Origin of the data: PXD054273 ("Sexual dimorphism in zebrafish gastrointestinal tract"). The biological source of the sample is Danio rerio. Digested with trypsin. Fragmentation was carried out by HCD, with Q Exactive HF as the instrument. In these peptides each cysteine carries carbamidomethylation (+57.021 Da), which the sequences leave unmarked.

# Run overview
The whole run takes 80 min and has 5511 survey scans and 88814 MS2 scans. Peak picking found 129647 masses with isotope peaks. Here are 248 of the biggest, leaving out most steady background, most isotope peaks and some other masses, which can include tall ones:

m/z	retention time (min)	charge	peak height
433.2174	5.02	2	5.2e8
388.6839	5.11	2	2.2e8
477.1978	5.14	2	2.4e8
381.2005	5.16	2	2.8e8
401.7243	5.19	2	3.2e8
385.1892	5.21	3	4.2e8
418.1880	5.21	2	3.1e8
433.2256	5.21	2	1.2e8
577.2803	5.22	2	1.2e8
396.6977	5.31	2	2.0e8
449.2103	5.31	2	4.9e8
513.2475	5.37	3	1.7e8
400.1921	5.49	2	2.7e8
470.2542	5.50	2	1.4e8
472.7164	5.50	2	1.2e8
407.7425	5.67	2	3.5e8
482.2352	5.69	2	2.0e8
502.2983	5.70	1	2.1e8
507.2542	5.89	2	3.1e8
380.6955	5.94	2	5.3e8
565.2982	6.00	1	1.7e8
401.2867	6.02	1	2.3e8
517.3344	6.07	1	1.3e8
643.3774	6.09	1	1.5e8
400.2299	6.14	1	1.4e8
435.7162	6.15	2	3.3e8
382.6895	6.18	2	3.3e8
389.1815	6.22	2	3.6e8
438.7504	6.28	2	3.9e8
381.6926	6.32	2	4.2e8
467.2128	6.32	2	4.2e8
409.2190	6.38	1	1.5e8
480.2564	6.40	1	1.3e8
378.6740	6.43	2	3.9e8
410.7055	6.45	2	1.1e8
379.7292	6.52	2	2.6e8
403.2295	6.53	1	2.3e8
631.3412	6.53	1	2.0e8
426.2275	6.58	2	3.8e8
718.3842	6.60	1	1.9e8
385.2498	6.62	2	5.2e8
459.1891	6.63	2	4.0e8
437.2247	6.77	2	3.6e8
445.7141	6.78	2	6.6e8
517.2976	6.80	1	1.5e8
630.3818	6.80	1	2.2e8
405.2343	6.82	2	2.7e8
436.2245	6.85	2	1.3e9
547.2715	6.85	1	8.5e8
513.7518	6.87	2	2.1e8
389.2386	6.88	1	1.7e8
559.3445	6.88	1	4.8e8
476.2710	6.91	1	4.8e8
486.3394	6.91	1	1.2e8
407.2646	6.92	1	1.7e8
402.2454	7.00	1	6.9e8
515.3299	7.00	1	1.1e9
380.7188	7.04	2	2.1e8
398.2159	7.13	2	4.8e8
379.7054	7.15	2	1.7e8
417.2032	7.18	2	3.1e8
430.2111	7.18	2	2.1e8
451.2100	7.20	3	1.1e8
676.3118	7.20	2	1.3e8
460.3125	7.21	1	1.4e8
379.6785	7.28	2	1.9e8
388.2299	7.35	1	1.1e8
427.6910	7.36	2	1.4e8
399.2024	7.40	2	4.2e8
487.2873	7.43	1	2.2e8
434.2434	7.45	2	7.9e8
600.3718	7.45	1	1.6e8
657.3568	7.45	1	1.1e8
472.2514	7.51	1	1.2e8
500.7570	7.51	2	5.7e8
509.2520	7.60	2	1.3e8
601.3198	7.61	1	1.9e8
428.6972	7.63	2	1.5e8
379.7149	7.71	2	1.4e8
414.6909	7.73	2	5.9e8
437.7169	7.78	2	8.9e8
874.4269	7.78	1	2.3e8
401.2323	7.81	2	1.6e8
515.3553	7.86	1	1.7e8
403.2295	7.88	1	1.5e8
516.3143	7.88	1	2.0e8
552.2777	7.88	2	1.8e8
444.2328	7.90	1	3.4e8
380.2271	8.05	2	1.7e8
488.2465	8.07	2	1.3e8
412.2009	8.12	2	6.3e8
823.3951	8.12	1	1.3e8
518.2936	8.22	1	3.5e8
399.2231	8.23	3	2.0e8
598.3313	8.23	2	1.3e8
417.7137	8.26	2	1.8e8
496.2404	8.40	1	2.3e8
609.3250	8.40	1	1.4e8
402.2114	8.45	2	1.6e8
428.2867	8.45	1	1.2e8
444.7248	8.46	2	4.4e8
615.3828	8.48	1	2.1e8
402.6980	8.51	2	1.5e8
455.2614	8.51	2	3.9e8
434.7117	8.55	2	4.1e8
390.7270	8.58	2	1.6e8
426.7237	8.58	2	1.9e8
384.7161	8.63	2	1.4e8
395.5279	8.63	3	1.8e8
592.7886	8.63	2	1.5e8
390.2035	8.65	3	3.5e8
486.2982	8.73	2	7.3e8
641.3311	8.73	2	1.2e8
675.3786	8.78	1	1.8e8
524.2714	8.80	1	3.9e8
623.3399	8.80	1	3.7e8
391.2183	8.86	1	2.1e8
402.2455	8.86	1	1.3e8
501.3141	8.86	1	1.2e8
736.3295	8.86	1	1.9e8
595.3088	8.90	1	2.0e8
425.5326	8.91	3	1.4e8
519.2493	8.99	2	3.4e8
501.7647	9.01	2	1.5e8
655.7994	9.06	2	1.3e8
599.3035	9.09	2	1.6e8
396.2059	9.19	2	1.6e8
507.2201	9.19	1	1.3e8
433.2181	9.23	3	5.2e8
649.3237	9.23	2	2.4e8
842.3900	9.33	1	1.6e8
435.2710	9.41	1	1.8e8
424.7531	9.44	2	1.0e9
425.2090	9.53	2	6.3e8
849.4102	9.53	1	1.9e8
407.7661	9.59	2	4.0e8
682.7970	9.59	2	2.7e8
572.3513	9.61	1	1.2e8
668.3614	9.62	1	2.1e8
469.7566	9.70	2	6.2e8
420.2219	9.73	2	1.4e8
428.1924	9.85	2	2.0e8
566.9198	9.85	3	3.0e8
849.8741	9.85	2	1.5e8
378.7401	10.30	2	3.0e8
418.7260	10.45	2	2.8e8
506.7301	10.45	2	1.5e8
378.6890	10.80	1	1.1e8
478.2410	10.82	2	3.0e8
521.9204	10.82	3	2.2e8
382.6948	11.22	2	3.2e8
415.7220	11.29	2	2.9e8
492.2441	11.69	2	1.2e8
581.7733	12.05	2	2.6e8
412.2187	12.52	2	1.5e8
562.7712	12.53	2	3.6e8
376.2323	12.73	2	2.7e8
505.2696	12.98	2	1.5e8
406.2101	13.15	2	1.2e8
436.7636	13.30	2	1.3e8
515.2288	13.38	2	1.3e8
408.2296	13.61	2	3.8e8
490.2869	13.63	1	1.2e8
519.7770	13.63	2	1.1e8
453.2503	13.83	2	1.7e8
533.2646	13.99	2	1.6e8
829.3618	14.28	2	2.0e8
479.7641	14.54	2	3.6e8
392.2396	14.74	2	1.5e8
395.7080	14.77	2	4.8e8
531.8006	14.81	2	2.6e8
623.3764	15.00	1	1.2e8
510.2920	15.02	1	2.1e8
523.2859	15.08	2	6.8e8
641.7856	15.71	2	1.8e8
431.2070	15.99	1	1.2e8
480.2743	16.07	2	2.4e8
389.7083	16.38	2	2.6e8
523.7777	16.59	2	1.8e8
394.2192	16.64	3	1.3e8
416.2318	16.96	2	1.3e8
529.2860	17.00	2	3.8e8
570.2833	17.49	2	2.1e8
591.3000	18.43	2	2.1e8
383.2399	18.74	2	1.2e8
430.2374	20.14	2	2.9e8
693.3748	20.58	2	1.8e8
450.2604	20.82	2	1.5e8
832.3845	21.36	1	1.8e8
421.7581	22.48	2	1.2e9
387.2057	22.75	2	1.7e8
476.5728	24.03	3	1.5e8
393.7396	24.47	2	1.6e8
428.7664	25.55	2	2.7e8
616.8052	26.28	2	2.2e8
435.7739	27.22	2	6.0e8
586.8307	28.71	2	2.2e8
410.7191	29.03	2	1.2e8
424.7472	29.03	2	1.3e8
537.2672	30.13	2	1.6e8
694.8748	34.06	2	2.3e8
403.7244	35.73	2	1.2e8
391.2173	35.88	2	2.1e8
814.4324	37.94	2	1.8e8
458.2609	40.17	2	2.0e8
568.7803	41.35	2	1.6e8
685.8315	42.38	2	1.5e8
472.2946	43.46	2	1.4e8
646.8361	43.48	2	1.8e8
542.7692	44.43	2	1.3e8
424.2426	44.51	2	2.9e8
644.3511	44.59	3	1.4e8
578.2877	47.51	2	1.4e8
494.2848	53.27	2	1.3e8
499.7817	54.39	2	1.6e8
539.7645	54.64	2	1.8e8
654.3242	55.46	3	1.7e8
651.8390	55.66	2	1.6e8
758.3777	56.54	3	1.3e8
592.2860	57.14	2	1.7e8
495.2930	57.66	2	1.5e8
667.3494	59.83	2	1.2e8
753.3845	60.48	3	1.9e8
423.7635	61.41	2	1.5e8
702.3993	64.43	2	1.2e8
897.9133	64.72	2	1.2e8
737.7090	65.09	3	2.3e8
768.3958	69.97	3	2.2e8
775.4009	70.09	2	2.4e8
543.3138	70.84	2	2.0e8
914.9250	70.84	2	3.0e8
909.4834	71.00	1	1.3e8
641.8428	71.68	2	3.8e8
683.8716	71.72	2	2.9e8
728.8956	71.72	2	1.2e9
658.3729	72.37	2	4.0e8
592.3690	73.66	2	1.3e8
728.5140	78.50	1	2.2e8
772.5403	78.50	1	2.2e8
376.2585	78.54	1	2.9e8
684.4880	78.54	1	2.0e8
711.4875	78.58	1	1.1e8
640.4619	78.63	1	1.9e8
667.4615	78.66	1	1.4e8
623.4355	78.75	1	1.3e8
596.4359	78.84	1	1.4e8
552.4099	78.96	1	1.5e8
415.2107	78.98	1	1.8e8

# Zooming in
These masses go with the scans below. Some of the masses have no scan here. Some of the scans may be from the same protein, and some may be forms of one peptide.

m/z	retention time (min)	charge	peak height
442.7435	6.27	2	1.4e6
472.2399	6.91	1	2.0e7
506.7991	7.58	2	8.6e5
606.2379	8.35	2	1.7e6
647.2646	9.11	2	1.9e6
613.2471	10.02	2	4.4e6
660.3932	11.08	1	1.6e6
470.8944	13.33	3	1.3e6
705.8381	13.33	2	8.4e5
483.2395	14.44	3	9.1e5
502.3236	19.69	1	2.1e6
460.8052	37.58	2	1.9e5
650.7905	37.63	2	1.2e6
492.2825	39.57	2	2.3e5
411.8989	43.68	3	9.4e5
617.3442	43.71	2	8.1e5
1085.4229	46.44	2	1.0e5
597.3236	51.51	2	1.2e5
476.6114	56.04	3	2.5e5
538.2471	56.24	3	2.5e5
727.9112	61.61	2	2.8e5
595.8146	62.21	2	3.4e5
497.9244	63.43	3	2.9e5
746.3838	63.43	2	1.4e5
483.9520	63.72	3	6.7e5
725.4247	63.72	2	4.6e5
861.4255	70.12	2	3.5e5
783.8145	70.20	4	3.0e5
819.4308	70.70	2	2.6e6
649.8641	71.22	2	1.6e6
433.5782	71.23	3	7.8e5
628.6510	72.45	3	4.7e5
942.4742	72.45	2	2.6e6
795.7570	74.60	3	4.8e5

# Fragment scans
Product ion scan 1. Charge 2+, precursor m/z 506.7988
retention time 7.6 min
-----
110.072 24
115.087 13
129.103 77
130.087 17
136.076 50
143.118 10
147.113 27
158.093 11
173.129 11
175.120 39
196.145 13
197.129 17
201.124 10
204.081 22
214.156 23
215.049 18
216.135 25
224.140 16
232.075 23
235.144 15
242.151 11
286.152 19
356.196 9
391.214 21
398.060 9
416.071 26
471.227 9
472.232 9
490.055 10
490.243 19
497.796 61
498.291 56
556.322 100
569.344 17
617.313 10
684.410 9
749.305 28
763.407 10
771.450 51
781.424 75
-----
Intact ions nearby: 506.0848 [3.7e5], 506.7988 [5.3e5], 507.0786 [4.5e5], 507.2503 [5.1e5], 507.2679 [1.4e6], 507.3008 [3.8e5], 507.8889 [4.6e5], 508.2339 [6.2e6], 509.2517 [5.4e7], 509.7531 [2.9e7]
Fragment annotation:
175.120: y1+
556.322: y5+
771.450: y7+
242.151: b2+
158.093: y1-NH3+
224.140: b2-H2O+
214.156: a2+
497.796: precursor-H2O++
498.291: precursor-NH3++
Putative peptide: QLSKPVANR
Probability: 99%
Protein: Optic atrophy 3 protein homolog (opa3, Q1L9A2)

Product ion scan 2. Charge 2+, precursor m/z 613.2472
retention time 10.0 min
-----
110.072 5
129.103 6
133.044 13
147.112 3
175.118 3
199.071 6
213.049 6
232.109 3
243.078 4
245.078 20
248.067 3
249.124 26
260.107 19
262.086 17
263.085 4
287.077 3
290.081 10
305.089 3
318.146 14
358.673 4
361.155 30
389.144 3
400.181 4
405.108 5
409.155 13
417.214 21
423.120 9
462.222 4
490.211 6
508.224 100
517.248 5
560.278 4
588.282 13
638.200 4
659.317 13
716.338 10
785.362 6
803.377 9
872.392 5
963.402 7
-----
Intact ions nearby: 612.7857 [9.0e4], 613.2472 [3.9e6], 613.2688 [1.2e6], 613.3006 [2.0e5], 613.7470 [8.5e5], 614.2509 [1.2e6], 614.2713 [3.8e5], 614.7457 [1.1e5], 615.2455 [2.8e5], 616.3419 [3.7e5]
Fragment annotation:
263.085: y2+
423.120: y3+
638.200: y6+
517.248: b4+
588.282: b5+
659.317: b6+
716.338: b7+
358.673: b7++
803.377: b8+
963.402: b9+
245.078: y2-H2O+
405.108: y3-H2O+
785.362: b8-H2O+
305.089: int GSC
133.044: C(cam) immonium
Putative peptide: KCDIAAGSCED
Probability: 99%
Protein: Granulin a isoform X1 (grna, A0A8M3B8B0)

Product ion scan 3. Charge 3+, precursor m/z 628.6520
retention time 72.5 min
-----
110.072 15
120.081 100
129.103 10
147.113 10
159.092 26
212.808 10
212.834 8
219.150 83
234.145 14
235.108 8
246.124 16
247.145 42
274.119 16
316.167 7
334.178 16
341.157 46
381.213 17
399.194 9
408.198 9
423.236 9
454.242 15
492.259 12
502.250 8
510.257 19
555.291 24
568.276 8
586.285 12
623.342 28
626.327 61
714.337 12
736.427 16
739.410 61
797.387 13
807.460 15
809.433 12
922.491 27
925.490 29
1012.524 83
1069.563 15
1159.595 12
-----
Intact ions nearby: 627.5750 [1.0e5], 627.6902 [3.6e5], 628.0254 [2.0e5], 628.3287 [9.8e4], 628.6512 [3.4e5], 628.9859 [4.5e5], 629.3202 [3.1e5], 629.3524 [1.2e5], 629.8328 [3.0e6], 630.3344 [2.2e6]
Fragment annotation:
147.113: y1+
234.145: y2+
381.213: y3+
510.257: y4+
623.342: y5+
736.427: y6+
807.460: y7+
922.491: y8+
1069.563: y9+
586.285: b6+
714.337: b7+
129.103: y1-H2O+
568.276: b6-H2O+
797.387: b8-H2O+
120.081: F immonium
Putative peptide: TPATSQQTFDALLEFSK
Probability: 99%
Protein: Hydroxyacyl-coenzyme A dehydrogenase, mitochondrial (hadh, Q6DI22)

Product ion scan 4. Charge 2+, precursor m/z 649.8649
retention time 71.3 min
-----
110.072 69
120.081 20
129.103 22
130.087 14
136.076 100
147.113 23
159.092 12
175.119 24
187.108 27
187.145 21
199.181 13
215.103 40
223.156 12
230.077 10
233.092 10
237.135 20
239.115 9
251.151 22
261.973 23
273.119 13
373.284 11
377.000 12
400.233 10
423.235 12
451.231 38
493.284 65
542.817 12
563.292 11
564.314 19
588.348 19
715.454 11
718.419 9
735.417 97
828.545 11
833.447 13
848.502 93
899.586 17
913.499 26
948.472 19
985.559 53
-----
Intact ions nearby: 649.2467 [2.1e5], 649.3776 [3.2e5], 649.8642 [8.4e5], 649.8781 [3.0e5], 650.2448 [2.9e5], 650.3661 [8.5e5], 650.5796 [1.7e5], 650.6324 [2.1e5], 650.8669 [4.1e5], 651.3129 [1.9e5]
Fragment annotation:
175.119: y1+
588.348: y5+
735.417: y6+
848.502: y7+
985.559: y8+
493.284: y8++
542.817: y9++
215.103: b2+
451.231: b4+
564.314: b5+
187.108: a2+
423.235: a4+
223.156: int HL-CO
237.135: int VH
251.151: int HL
110.072: H immonium
120.081: F immonium
Putative peptide: DVVHLFSNIVR
Probability: 99%
Protein: Calcium binding protein 39, like 1 isoform X1 (cab39l1, A0AB32T8Z7)

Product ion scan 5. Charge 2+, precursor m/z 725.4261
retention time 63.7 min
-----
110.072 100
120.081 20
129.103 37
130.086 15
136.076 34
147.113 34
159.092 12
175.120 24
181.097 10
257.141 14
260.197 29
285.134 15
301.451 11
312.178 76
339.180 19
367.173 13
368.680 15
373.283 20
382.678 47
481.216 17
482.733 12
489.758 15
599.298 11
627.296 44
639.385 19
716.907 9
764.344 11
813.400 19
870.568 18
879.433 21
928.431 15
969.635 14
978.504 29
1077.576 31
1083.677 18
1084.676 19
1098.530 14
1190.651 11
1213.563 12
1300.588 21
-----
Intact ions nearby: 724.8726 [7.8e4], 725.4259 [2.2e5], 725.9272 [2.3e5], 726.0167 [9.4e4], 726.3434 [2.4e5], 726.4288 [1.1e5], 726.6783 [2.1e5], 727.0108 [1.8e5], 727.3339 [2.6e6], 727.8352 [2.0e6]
Fragment annotation:
147.113: y1+
260.197: y2+
373.283: y3+
870.568: y8+
969.635: y9+
1083.677: y10+
639.385: y12++
367.173: b4+
481.216: b5+
879.433: b9+
978.504: b10+
489.758: b10++
1077.576: b11+
1190.651: b12+
129.103: y1-H2O+
130.086: y1-NH3+
339.180: a4+
716.907: precursor-NH3++
110.072: H immonium
1084.676: y10+ M+1
Putative peptide: TAGHNVADLVVILK
Probability: 99%
Protein: Interleukin enhancer-binding factor 2 homolog (ilf2, Q6NZ06)

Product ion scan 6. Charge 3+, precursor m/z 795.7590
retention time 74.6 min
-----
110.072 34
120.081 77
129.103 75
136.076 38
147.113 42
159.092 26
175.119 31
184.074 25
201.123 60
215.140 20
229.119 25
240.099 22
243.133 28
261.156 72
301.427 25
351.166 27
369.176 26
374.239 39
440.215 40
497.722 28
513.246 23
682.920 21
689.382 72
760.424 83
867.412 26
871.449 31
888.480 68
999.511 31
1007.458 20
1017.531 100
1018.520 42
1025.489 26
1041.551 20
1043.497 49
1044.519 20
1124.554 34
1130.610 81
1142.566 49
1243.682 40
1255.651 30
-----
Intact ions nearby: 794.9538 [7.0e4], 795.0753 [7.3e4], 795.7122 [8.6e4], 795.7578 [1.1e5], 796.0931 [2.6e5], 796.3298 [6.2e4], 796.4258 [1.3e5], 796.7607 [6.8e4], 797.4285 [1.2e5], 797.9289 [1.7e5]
Fragment annotation:
147.113: y1+
261.156: y2+
374.239: y3+
689.382: y6+
760.424: y7+
888.480: y8+
1017.531: y9+
1130.610: y10+
1243.682: y11+
229.119: b2+
1043.497: b11+
1142.566: b12+
1255.651: b13+
129.103: y1-H2O+
871.449: y8-NH3+
999.511: y9-H2O+
1041.551: y20-H2O++
369.176: b4-H2O+
440.215: b5-H2O+
867.412: b9-H2O+
1025.489: b11-H2O+
1124.554: b12-H2O+
201.123: a2+
215.140: int LE-CO
243.133: int LE
Putative peptide: EVGTAIDQATGVILEQATDVLNK
Probability: 99%
Protein: Atlastin-3 isoform X1 (atl3, A0AC58H670)

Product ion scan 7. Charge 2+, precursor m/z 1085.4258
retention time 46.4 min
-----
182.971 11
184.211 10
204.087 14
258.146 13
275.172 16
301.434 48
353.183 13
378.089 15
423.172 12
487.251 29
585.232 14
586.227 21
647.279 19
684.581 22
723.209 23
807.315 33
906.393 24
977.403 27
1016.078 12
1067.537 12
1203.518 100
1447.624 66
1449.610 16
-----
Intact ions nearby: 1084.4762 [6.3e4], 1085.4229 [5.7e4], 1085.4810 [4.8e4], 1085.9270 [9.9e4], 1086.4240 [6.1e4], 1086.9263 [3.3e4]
Fragment annotation:
275.172: y2+
487.251: y4+
647.279: y5+
807.315: y6+
906.393: y7+
1203.518: y10+
1447.624: y12+
723.209: b6+
258.146: y2-NH3+
378.089: int GCC
Putative peptide: DETGCCPFPEAVCCPDQK
Probability: 90%
Protein: Granulin a isoform X1 (grna, A0A8M3B8B0)

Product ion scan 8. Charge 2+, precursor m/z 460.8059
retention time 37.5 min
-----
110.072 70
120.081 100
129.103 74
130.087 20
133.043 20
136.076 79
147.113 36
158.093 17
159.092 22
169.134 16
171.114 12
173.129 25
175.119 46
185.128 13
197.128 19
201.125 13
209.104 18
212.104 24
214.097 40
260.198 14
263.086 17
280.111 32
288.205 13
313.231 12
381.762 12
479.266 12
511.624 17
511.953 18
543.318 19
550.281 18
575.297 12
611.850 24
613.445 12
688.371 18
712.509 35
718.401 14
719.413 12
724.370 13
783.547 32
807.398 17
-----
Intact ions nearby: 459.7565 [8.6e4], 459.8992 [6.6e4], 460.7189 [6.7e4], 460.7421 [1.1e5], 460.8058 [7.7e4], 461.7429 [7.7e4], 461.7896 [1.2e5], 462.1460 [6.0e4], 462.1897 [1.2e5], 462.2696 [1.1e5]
Fragment annotation:
175.119: y1+
288.205: y2+
613.445: y5+
712.509: y6+
783.547: y7+
209.104: b2+
158.093: y1-NH3+
110.072: H immonium
Putative peptide: HAVLVLLR
Probability: 98%
Protein: Tuberin (tsc2, A0A8M9PW15)

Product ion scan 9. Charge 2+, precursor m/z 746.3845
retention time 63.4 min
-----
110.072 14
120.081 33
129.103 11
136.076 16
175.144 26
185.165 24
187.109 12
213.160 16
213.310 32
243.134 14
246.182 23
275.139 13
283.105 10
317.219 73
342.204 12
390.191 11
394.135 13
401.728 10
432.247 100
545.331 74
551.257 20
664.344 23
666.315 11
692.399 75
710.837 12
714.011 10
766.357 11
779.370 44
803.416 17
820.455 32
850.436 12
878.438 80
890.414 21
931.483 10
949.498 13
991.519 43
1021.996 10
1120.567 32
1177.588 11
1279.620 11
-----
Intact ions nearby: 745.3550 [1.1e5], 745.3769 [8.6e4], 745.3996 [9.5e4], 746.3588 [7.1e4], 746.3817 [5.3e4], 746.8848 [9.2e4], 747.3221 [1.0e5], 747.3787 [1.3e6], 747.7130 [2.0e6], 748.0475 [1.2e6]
Fragment annotation:
666.315: y5+
890.414: y7+
1279.620: y10+
213.160: b2+
342.204: b3+
185.165: a2+
110.072: H immonium
120.081: F immonium
Putative peptide: LVEFLSHFQTDR
Probability: 90%
Protein: Calcium binding protein 39, like 1 isoform X1 (cab39l1, A0AB32T8Z7)

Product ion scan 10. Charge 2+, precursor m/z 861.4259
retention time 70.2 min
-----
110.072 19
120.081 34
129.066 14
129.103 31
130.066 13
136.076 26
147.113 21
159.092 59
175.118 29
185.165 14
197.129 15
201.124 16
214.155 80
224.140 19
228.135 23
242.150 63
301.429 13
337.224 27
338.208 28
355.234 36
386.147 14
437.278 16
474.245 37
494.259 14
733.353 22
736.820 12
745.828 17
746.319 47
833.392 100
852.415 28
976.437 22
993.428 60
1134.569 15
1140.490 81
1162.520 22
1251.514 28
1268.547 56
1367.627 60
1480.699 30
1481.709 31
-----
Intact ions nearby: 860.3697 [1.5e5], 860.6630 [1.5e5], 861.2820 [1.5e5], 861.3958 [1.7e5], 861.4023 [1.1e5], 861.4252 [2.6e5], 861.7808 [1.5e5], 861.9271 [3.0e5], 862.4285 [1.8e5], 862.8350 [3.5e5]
Fragment annotation:
175.118: y1+
474.245: y4+
833.392: y7+
993.428: y8+
1140.490: y9+
1268.547: y10+
1367.627: y11+
1480.699: y12+
242.150: b2+
355.234: b3+
1251.514: y10-NH3+
224.140: b2-H2O+
337.224: b3-H2O+
338.208: b3-NH3+
437.278: b4-NH3+
214.155: a2+
852.415: precursor-H2O++
228.135: int VQ
120.081: F immonium
1481.709: y12+ M+1
Putative peptide: QIIVQFCPFDNNAR
Probability: 99%
Protein: Large ribosomal subunit protein mL53 (mrpl53, Q66I54)

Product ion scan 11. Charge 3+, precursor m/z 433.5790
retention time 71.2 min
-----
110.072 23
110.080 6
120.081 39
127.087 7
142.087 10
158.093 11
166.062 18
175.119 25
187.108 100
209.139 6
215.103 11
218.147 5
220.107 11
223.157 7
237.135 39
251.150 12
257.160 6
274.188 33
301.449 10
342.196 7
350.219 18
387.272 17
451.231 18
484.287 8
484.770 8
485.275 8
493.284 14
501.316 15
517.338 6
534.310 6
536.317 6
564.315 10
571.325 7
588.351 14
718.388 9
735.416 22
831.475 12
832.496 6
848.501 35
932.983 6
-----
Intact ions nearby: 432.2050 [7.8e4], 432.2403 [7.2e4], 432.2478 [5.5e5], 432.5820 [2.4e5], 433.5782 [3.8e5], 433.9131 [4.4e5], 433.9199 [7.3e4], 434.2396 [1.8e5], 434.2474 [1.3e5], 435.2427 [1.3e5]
Same neutral mass as scan 4, in a different charge state and at about the same time. Recurring here: that scan's b2+, b4+, b5+, y1+, y5+, y6+, y7+ and y8++.
Fragment annotation:
175.119: y1+
274.188: y2+
387.272: y3+
501.316: y4+
588.351: y5+
735.416: y6+
848.501: y7+
493.284: y8++
215.103: b2+
451.231: b4+
564.315: b5+
158.093: y1-NH3+
257.160: y2-NH3+
484.287: y4-NH3+
571.325: y5-NH3+
718.388: y6-NH3+
831.475: y7-NH3+
484.770: y8-NH3++
534.310: y9-NH3++
187.108: a2+
536.317: a5+
209.139: int VH-CO
223.157: int HL-CO
237.135: int VH
251.150: int HL
350.219: int VHL
110.072: H immonium
120.081: F immonium
485.275: y8-NH3++ M+1
Putative peptide: DVVHLFSNIVR
Probability: 99%
Protein: Calcium binding protein 39, like 1 isoform X1 (cab39l1, A0AB32T8Z7)

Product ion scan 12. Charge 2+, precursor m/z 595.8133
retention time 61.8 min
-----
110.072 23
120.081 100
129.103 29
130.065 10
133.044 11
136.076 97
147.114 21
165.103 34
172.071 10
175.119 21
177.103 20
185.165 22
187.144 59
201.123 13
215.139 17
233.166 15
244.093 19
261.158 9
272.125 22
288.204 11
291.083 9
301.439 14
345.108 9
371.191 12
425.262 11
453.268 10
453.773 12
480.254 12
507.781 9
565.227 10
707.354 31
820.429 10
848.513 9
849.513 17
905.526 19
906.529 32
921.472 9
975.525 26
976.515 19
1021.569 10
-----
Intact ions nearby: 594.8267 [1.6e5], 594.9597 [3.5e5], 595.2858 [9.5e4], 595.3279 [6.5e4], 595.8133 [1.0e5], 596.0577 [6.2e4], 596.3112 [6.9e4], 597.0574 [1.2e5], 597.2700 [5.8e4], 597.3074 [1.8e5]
Fragment annotation:
147.114: y1+
261.158: y2+
707.354: y5+
820.429: y6+
272.125: b3+
371.191: b4+
129.103: y1-H2O+
136.076: Y immonium
Putative peptide: GDVVIPWYNK
Probability: 98%
Protein: Granulin a isoform X1 (grna, A0A8M3B8B0)

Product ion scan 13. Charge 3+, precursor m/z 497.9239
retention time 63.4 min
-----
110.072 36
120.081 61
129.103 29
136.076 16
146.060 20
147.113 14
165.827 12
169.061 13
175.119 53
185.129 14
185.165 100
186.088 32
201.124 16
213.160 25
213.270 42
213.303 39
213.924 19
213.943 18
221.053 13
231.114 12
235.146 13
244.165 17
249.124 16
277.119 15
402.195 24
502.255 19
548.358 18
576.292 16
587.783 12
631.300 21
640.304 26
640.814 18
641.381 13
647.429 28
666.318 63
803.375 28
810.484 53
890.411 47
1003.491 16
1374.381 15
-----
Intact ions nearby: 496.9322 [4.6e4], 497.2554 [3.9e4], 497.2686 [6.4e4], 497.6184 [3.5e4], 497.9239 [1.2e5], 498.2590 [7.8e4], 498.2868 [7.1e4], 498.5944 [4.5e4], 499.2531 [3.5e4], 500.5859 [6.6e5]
The same neutral mass as scan 9, in a different charge state and at about the same time. The peaks in common include scan 9's b2+, y5+ and y7+.
Fragment annotation:
175.119: y1+
666.318: y5+
803.375: y6+
402.195: y6++
890.411: y7+
1003.491: y8+
502.255: y8++
640.304: y10++
213.160: b2+
631.300: y10-H2O++
185.165: a2+
201.124: int LS
249.124: int EF-CO
277.119: int EF
110.072: H immonium
120.081: F immonium
Putative peptide: LVEFLSHFQTDR
Probability: 99%
Protein: Calcium binding protein 39, like 1 isoform X1 (cab39l1, A0AB32T8Z7)

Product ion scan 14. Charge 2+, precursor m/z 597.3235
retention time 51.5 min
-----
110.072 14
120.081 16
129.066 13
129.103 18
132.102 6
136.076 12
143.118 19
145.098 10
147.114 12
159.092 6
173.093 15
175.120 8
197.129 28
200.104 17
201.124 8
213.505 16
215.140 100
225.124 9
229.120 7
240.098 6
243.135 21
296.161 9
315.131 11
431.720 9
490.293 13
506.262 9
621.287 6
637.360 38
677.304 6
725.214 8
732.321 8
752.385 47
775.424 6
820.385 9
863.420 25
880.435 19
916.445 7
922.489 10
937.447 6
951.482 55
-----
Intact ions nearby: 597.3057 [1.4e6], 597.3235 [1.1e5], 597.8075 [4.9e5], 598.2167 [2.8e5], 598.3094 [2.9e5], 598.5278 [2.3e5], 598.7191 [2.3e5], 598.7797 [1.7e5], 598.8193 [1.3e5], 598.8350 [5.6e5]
Fragment annotation:
147.114: y1+
775.424: y7+
922.489: y8+
173.093: b2+
863.420: b8+
129.103: y1-H2O+
732.321: b7-H2O+
916.445: b9-H2O+
145.098: a2+
120.081: F immonium
Putative peptide: TAVFESDIALK
Probability: 99%
Protein: Complement component C9 (c9, B8A565)

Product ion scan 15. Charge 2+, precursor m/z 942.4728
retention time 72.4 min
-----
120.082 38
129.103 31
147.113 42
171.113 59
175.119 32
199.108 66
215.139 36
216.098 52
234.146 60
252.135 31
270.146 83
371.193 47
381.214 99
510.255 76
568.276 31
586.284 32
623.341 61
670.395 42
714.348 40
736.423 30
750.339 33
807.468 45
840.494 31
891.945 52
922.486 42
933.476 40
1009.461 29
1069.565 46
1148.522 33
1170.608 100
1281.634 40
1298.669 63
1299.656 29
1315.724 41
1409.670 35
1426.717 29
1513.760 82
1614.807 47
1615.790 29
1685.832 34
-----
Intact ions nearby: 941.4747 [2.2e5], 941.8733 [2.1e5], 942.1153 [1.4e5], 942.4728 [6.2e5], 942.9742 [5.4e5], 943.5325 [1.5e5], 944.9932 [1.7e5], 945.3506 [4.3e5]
The same neutral mass as scan 3, in a different charge state and at about the same time. The peaks in common include that scan's y2+, y3+, y4+, y5+, y6+, y7+, y8+ and y9+.
Fragment annotation:
147.113: y1+
234.146: y2+
381.214: y3+
510.255: y4+
623.341: y5+
736.423: y6+
807.468: y7+
922.486: y8+
1069.565: y9+
1170.608: y10+
1298.669: y11+
1426.717: y12+
1513.760: y13+
1614.807: y14+
1685.832: y15+
891.945: y16++
199.108: b2+
270.146: b3+
371.193: b4+
586.284: b6+
714.348: b7+
1148.522: b11+
129.103: y1-H2O+
1281.634: y11-NH3+
252.135: b3-H2O+
568.276: b6-H2O+
171.113: a2+
933.476: precursor-H2O++
216.098: int SQ
120.082: F immonium
Putative peptide: TPATSQQTFDALLEFSK
Probability: 99%
Protein: Hydroxyacyl-coenzyme A dehydrogenase, mitochondrial (hadh, Q6DI22)

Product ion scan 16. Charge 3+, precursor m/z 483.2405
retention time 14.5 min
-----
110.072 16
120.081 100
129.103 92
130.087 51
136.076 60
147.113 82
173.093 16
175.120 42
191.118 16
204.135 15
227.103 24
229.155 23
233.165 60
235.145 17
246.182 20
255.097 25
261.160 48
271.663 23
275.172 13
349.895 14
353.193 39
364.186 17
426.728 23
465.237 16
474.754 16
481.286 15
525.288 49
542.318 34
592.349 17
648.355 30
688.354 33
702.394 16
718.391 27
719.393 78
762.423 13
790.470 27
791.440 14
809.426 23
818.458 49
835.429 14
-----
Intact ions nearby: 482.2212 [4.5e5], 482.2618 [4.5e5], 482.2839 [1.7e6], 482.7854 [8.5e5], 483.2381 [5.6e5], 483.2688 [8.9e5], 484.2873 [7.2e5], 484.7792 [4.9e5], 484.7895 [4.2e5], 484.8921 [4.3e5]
Fragment annotation:
147.113: y1+
275.172: y2+
261.160: y4++
592.349: y5+
129.103: y1-H2O+
130.087: y1-NH3+
173.093: a2+
120.081: F immonium
Putative peptide: AEKPEDGEAFVQK
Probability: 80%
Also possible: another sequence or form - 20%
Protein: Hydroxyacyl-coenzyme A dehydrogenase, mitochondrial (hadh, Q6DI22), if the peptide is right

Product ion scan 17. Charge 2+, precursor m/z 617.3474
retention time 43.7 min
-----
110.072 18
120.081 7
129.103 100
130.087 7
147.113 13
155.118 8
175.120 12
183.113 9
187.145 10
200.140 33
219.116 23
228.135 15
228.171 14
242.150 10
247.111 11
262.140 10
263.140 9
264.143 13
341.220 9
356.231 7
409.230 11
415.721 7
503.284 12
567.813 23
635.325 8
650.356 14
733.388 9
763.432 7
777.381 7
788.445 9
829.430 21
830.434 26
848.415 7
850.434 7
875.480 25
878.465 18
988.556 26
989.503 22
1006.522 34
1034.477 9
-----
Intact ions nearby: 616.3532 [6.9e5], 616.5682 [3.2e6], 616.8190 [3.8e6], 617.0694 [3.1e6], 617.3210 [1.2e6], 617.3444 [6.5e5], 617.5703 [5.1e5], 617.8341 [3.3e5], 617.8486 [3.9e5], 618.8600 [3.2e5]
Fragment annotation:
147.113: y1+
262.140: y2+
503.284: y5+
650.356: y6+
763.432: y7+
878.465: y8+
1006.522: y9+
567.813: y10++
228.171: b2+
356.231: b3+
129.103: y1-H2O+
130.087: y1-NH3+
989.503: y9-NH3+
242.150: int GAL
120.081: F immonium
Putative peptide: VKQDLFGALDK
Probability: 99%
Protein: Hydroxyacyl-coenzyme A dehydrogenase, mitochondrial (hadh, Q6DI22)
Likely co-fragmented peptide: NLLQNPSPYGVNHTVPPPEPHR/4 at m/z 616.57, with y1+ 175.120, b2+ 228.135, b3+ 341.220, y3+ 409.230, y5+ 635.325, y7+ 829.430

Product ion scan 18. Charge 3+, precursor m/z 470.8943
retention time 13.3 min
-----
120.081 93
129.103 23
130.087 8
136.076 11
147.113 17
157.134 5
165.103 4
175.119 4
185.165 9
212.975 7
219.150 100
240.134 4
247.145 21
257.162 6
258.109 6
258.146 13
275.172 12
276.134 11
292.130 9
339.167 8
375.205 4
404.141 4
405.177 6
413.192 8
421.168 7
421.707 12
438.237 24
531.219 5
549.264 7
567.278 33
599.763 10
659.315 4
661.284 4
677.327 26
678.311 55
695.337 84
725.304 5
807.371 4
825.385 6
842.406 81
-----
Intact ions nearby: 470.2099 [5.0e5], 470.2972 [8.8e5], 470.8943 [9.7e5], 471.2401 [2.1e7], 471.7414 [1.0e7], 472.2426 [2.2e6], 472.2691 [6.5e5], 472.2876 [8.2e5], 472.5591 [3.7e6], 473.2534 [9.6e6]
Fragment annotation:
175.119: y1+
725.304: y5+
599.763: y9++
185.165: a2+
120.081: F immonium
Putative peptide: VISEEKDQCFR
Probability: 90%
Protein: Latent-transforming growth factor beta-binding protein 4 isoform X1 (ltbp4, A0AC58HV37)

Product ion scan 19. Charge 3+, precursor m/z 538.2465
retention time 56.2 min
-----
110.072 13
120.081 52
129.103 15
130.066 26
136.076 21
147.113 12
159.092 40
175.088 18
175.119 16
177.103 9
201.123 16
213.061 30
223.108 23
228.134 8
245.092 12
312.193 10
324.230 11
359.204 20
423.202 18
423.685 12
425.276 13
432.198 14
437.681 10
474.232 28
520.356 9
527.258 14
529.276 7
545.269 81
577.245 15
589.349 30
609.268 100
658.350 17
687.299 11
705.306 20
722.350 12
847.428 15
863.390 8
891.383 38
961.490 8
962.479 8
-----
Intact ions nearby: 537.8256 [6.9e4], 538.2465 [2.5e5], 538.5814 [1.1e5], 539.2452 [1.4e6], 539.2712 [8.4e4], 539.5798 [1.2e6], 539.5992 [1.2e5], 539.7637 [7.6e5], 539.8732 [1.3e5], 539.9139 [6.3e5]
Fragment annotation: nothing assigned
Putative peptide: no reliable match

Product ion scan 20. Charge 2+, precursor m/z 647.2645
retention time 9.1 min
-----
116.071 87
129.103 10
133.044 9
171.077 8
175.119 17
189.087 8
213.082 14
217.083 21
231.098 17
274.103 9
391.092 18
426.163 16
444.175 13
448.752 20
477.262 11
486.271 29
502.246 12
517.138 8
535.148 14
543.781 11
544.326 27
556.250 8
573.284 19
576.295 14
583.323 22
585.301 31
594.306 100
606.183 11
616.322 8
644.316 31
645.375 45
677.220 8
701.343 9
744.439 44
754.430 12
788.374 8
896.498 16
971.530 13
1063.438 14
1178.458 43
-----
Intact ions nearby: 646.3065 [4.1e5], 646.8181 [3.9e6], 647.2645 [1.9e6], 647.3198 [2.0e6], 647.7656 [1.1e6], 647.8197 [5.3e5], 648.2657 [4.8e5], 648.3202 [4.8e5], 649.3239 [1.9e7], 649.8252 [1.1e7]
Fragment annotation:
116.071: y1+
231.098: y2+
502.246: b4+
573.284: b5+
644.316: b6+
701.343: b7+
788.374: b8+
1063.438: b10+
1178.458: b11+
556.250: b5-NH3+
616.322: a6+
391.092: int CDD
133.044: C(cam) immonium
Putative peptide: KCNVAAGSCDDP
Probability: 99%
Protein: Granulin a isoform X1 (grna, A0A8M3B8B0)

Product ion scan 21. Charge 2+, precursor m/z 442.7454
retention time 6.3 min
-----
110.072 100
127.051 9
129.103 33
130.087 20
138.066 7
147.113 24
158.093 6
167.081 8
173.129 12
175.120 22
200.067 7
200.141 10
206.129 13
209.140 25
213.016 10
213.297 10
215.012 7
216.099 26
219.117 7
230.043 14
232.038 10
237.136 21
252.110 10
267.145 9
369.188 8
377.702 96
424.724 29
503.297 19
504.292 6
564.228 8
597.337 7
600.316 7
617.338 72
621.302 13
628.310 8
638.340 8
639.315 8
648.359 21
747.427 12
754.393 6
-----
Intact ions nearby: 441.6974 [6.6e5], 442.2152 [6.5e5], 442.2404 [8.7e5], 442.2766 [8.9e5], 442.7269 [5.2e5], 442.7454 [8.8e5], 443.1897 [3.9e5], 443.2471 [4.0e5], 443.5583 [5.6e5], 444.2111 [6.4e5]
Fragment annotation:
147.113: y1+
648.359: y6+
747.427: y7+
237.136: b2+
639.315: b6+
129.103: y1-H2O+
130.087: y1-NH3+
621.302: b6-H2O+
209.140: a2+
110.072: H immonium
Putative peptide: HVTEATVK
Probability: 99%
Protein: Complement component C9 (c9, B8A565)

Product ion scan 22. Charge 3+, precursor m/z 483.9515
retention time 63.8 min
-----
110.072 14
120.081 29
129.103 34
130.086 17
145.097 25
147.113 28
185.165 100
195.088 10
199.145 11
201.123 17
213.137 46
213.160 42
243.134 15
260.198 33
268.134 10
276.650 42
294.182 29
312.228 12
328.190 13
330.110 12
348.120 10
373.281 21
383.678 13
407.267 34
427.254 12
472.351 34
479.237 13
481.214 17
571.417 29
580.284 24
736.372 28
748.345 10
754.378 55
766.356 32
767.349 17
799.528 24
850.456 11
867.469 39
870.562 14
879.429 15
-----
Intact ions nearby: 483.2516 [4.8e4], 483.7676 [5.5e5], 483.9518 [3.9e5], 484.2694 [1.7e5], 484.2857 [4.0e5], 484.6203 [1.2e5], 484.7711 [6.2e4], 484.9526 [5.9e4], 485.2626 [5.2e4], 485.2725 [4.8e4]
The same neutral mass as scan 5, in a different charge state and at about the same time. Shared peaks include scan 5's b5+, b9+, y1+, y2+, y3+ and y8+.
Fragment annotation:
147.113: y1+
260.198: y2+
373.281: y3+
472.351: y4+
571.417: y5+
799.528: y7+
870.562: y8+
481.214: b5+
580.284: b6+
766.356: b8+
383.678: b8++
879.429: b9+
129.103: y1-H2O+
130.086: y1-NH3+
748.345: b8-H2O+
145.097: a2+
312.228: int LVV
427.254: int DLVV
110.072: H immonium
Putative peptide: TAGHNVADLVVILK
Probability: 99%
Protein: Interleukin enhancer-binding factor 2 homolog (ilf2, Q6NZ06)

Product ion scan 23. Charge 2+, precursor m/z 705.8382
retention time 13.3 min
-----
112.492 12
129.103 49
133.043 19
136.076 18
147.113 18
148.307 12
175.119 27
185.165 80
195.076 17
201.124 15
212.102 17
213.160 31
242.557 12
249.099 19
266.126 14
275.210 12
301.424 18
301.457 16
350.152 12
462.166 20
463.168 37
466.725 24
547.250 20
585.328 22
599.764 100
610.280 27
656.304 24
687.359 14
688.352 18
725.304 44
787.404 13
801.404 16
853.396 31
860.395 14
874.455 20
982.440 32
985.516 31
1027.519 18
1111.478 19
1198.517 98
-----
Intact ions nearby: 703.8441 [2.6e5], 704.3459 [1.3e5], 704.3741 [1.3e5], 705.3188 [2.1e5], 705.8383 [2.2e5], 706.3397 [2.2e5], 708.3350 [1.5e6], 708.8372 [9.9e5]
Same neutral mass as scan 18, at another charge and at about the same time. The peaks in common include that scan's y1+, y5+ and y9++.
Fragment annotation:
175.119: y1+
610.280: y4+
725.304: y5+
853.396: y6+
982.440: y7+
1111.478: y8+
1198.517: y9+
599.764: y9++
656.304: y10++
213.160: b2+
801.404: b7+
185.165: a2+
201.124: int IS
133.043: C(cam) immonium
Putative peptide: VISEEKDQCFR
Probability: 99%
Protein: Latent-transforming growth factor beta-binding protein 4 isoform X1 (ltbp4, A0AC58HV37)

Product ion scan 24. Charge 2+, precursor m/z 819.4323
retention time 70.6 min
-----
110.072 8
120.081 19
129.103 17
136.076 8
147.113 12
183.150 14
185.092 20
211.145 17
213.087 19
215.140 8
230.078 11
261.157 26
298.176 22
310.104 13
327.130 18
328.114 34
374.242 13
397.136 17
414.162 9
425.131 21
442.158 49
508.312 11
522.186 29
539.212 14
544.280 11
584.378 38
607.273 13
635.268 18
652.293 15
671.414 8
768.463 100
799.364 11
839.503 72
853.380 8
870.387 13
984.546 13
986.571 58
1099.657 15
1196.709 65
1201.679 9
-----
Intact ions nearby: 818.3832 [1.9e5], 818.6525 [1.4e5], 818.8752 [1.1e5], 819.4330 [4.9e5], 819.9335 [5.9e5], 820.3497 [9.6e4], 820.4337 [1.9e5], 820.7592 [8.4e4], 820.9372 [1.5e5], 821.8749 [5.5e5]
Fragment annotation:
147.113: y1+
261.157: y2+
374.242: y3+
584.378: y5+
671.414: y6+
768.463: y7+
839.503: y8+
986.571: y9+
1099.657: y10+
1196.709: y11+
213.087: b2+
328.114: b3+
442.158: b4+
539.212: b5+
652.293: b6+
799.364: b7+
129.103: y1-H2O+
310.104: b3-H2O+
425.131: b4-NH3+
522.186: b5-NH3+
635.268: b6-NH3+
853.380: b8-NH3+
185.092: a2+
414.162: a4+
183.150: int PL-CO
211.145: int PL
230.078: int DN
298.176: int SPL
327.130: int PDN
508.312: int PSPLL
120.081: F immonium
Putative peptide: DPDNPLFAPSPLLNK
Probability: 99%
Protein: Hydroxyacyl-coenzyme A dehydrogenase, mitochondrial (hadh, Q6DI22)

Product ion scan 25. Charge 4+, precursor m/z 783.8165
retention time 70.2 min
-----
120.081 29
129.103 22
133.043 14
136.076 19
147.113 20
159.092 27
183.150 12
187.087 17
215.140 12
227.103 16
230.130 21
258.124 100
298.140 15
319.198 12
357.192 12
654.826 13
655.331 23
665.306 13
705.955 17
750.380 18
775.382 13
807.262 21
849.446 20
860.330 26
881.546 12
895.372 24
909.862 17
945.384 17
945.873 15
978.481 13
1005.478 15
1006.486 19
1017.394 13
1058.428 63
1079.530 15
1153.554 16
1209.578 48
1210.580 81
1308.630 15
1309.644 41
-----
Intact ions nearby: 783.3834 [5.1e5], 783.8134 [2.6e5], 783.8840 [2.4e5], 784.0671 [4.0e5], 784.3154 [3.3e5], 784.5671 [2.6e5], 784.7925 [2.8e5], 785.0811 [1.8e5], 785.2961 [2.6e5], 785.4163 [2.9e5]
Fragment annotation:
147.113: y1+
895.372: y7+
860.330: y13++
909.862: y14++
945.384: y15++
1058.428: y17++
705.955: y17+++
807.262: b7+
1017.394: b9+
129.103: y1-H2O+
298.140: int PEA
120.081: F immonium
133.043: C(cam) immonium
159.092: W immonium
Putative peptide: DGGWACCPLPEAVCCEDFIHCCPHGK
Probability: 90%
Protein: Granulin a isoform X1 (grna, A0A8M3B8B0)

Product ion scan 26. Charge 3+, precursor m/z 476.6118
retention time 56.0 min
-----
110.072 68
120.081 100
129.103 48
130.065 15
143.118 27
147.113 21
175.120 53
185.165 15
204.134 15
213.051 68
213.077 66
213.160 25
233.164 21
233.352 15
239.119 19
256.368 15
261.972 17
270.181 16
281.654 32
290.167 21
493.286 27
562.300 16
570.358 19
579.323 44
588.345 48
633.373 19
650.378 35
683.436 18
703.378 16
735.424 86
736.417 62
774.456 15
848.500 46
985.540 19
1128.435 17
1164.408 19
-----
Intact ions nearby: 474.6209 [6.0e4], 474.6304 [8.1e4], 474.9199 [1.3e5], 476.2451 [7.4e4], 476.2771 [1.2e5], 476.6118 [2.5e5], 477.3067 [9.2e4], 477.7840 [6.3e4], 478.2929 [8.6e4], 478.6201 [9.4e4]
Fragment annotation:
175.120: y1+
588.345: y5+
735.424: y6+
848.500: y7+
985.540: y8+
493.286: y8++
579.323: b5+
290.167: b5++
562.300: b5-NH3+
281.654: b5-NH3++
185.165: int IV-CO
213.160: int IV
110.072: H immonium
120.081: F immonium
Putative peptide: KDVVHLFSNIVR isolated at M+1
Probability: 90%
Protein: Calcium binding protein 39, like 1 isoform X1 (cab39l1, A0AB32T8Z7)

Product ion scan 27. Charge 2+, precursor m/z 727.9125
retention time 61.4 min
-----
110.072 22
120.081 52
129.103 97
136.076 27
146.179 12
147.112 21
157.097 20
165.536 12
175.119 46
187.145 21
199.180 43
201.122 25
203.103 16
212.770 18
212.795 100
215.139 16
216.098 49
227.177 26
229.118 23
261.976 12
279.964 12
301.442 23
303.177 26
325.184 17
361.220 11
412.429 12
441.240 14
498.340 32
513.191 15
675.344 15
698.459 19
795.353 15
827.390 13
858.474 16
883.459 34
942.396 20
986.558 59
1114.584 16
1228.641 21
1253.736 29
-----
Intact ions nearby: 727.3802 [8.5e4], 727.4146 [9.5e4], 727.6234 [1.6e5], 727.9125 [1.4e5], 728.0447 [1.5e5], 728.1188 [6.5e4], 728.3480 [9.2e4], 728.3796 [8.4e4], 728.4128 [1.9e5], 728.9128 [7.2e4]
Fragment annotation:
175.119: y1+
498.340: y4+
698.459: y6+
858.474: y7+
986.558: y9+
1114.584: y10+
1228.641: y11+
227.177: b2+
199.180: a2+
Putative peptide: ILNQGACSLPILR
Probability: 99%
Protein: Latent-transforming growth factor beta-binding protein 4 isoform X1 (ltbp4, A0AC58HV37)

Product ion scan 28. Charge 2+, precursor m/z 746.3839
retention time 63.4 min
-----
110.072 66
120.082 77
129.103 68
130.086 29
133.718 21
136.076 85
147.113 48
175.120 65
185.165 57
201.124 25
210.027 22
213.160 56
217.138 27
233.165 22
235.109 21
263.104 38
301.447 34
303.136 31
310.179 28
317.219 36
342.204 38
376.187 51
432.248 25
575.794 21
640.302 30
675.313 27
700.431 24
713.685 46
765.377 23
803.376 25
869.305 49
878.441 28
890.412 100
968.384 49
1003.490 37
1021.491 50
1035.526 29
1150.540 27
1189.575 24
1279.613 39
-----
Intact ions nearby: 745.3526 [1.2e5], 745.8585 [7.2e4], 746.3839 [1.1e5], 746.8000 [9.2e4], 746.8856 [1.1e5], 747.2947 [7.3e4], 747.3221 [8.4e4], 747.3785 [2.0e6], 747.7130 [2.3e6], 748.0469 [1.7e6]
The same precursor as scan 9 and at about the same time. Recurring here: that scan's b2+, b3+, y7+ and y10+.
Fragment annotation:
175.120: y1+
803.376: y6+
890.412: y7+
1003.490: y8+
575.794: y9++
1279.613: y10+
640.302: y10++
213.160: b2+
342.204: b3+
185.165: a2+
376.187: int VEF
110.072: H immonium
120.082: F immonium
Putative peptide: LVEFLSHFQTDR
Probability: 99%
Protein: Calcium binding protein 39, like 1 isoform X1 (cab39l1, A0AB32T8Z7)

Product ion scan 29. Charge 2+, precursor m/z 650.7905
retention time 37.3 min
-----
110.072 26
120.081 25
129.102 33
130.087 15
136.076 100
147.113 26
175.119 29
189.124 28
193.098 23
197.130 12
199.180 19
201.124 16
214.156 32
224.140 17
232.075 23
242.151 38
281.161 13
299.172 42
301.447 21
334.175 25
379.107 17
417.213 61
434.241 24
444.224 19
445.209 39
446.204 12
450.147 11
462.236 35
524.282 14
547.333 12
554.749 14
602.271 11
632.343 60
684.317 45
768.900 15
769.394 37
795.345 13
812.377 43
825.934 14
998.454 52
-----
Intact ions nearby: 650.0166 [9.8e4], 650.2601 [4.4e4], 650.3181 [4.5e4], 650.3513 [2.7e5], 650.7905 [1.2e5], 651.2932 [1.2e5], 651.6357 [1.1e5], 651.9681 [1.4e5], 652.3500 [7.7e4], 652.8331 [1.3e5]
Fragment annotation:
175.119: y1+
524.282: y4+
684.317: y5+
812.377: y6+
998.454: y7+
795.345: y6-NH3+
554.749: y8-H2O++
120.081: F immonium
Putative peptide: SSQWQCTFTR
Probability: 95%
Protein: Complement component C9 (c9, B8A565)

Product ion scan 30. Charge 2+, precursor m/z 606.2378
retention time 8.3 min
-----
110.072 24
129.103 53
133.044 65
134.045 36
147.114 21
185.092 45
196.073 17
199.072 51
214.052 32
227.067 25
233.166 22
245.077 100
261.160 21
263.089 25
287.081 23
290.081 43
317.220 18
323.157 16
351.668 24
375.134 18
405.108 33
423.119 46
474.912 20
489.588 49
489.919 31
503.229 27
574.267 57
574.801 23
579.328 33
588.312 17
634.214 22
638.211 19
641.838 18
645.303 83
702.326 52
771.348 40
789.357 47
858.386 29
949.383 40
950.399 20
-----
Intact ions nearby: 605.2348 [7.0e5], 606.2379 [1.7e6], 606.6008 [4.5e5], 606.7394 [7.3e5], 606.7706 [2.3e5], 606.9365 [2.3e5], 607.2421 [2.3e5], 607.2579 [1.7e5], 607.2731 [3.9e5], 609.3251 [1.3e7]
Fragment annotation:
134.045: y1+
263.089: y2+
423.119: y3+
638.211: y6+
503.229: b4+
574.267: b5+
645.303: b6+
323.157: b6++
702.326: b7+
351.668: b7++
789.357: b8+
949.383: b9+
245.077: y2-H2O+
405.108: y3-H2O+
771.348: b8-H2O+
290.081: int CE
375.134: int CDV
133.044: C(cam) immonium
Putative peptide: KCDVAAGSCED
Probability: 99%
Protein: Granulin a isoform X1 (grna, A0A8M3B8B0)

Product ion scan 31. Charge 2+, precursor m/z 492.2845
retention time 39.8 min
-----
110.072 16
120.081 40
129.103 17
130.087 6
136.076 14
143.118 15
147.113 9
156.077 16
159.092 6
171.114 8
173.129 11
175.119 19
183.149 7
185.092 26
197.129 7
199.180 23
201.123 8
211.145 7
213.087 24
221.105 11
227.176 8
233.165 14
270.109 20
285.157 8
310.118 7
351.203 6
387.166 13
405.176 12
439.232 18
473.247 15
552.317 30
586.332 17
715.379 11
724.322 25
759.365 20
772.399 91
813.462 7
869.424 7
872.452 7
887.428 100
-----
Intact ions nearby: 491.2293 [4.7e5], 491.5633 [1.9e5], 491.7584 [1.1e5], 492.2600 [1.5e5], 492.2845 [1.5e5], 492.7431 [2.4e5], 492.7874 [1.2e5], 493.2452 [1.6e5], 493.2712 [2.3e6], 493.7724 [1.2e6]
Fragment annotation:
175.119: y1+
473.247: y5+
586.332: y6+
813.462: y8+
171.114: b2+
285.157: b3+
143.118: a2+
Putative peptide: GINILGSGPR
Probability: 85%
Also possible: another sequence or form - 15%
Protein: Complement component C9 (c9, B8A565)

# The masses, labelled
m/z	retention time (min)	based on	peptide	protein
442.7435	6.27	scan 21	HVTEATVK	Complement component C9 (B8A565)
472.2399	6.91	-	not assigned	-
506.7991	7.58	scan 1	QLSKPVANR	opa3
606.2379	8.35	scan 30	KCDVAAGSCED	grna
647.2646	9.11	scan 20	KCNVAAGSCDDP	grna
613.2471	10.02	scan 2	KCDIAAGSCED	grna
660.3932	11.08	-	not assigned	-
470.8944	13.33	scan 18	VISEEKDQCFR	ltbp4
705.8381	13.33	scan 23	VISEEKDQCFR	ltbp4
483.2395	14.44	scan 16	AEKPEDGEAFVQK (uncertain)	hadh, if the peptide is right
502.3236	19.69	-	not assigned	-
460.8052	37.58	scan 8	HAVLVLLR	tsc2
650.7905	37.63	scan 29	SSQWQCTFTR	Complement component C9 (B8A565)
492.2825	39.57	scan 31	GINILGSGPR	Complement component C9 (B8A565)
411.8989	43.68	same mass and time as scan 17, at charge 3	VKQDLFGALDK	hadh
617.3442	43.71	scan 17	VKQDLFGALDK	hadh
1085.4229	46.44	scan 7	DETGCCPFPEAVCCPDQK	grna
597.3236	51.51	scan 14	TAVFESDIALK	Complement component C9 (B8A565)
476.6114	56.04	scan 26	KDVVHLFSNIVR isolated at M+1	cab39l1
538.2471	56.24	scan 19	not assigned	-
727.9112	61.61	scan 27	ILNQGACSLPILR	ltbp4
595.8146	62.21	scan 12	GDVVIPWYNK	grna
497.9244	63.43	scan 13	LVEFLSHFQTDR	cab39l1
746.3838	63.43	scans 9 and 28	LVEFLSHFQTDR	cab39l1
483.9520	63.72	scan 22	TAGHNVADLVVILK	ilf2
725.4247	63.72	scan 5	TAGHNVADLVVILK	ilf2
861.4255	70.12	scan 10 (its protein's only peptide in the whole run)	QIIVQFCPFDNNAR	mrpl53 (rests on one peptide)
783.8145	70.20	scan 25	DGGWACCPLPEAVCCEDFIHCCPHGK	grna
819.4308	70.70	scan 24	DPDNPLFAPSPLLNK	hadh
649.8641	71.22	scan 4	DVVHLFSNIVR	cab39l1
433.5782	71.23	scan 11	DVVHLFSNIVR	cab39l1
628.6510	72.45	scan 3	TPATSQQTFDALLEFSK	hadh
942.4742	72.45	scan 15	TPATSQQTFDALLEFSK	hadh
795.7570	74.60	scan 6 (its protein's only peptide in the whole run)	EVGTAIDQATGVILEQATDVLNK	atl3 (rests on one peptide)

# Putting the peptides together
- Scans 2, 7, 12, 20, 25 and 30: 6 peptides of Granulin a isoform X1 (grna, A0A8M3B8B0). These scans cover residues 308-344, 507-517, 595-606, 954-963 and 999-1016 of its 1141 residues.
- Scans 3, 15, 17 and 24: 3 peptides of Hydroxyacyl-coenzyme A dehydrogenase, mitochondrial (hadh, Q6DI22). These scans cover residues 121-131, 181-197 and 276-290 of its 309 residues. Scan 16 may belong here too.
- Scans 4, 9, 11, 13, 26 and 28: 3 peptides of Calcium binding protein 39, like 1 isoform X1 (cab39l1, A0AB32T8Z7). These scans cover residues 97-108 and 303-314 of its 343 residues.
- Scans 14, 21, 29 and 31: 4 peptides of Complement component C9 (c9, B8A565). These scans cover residues 105-114, 150-160, 164-173 and 444-451 of its 673 residues.
- Scans 18, 23 and 27: 2 peptides of Latent-transforming growth factor beta-binding protein 4 isoform X1 (ltbp4, A0AC58HV37). These scans cover residues 577-600 of its 2050 residues.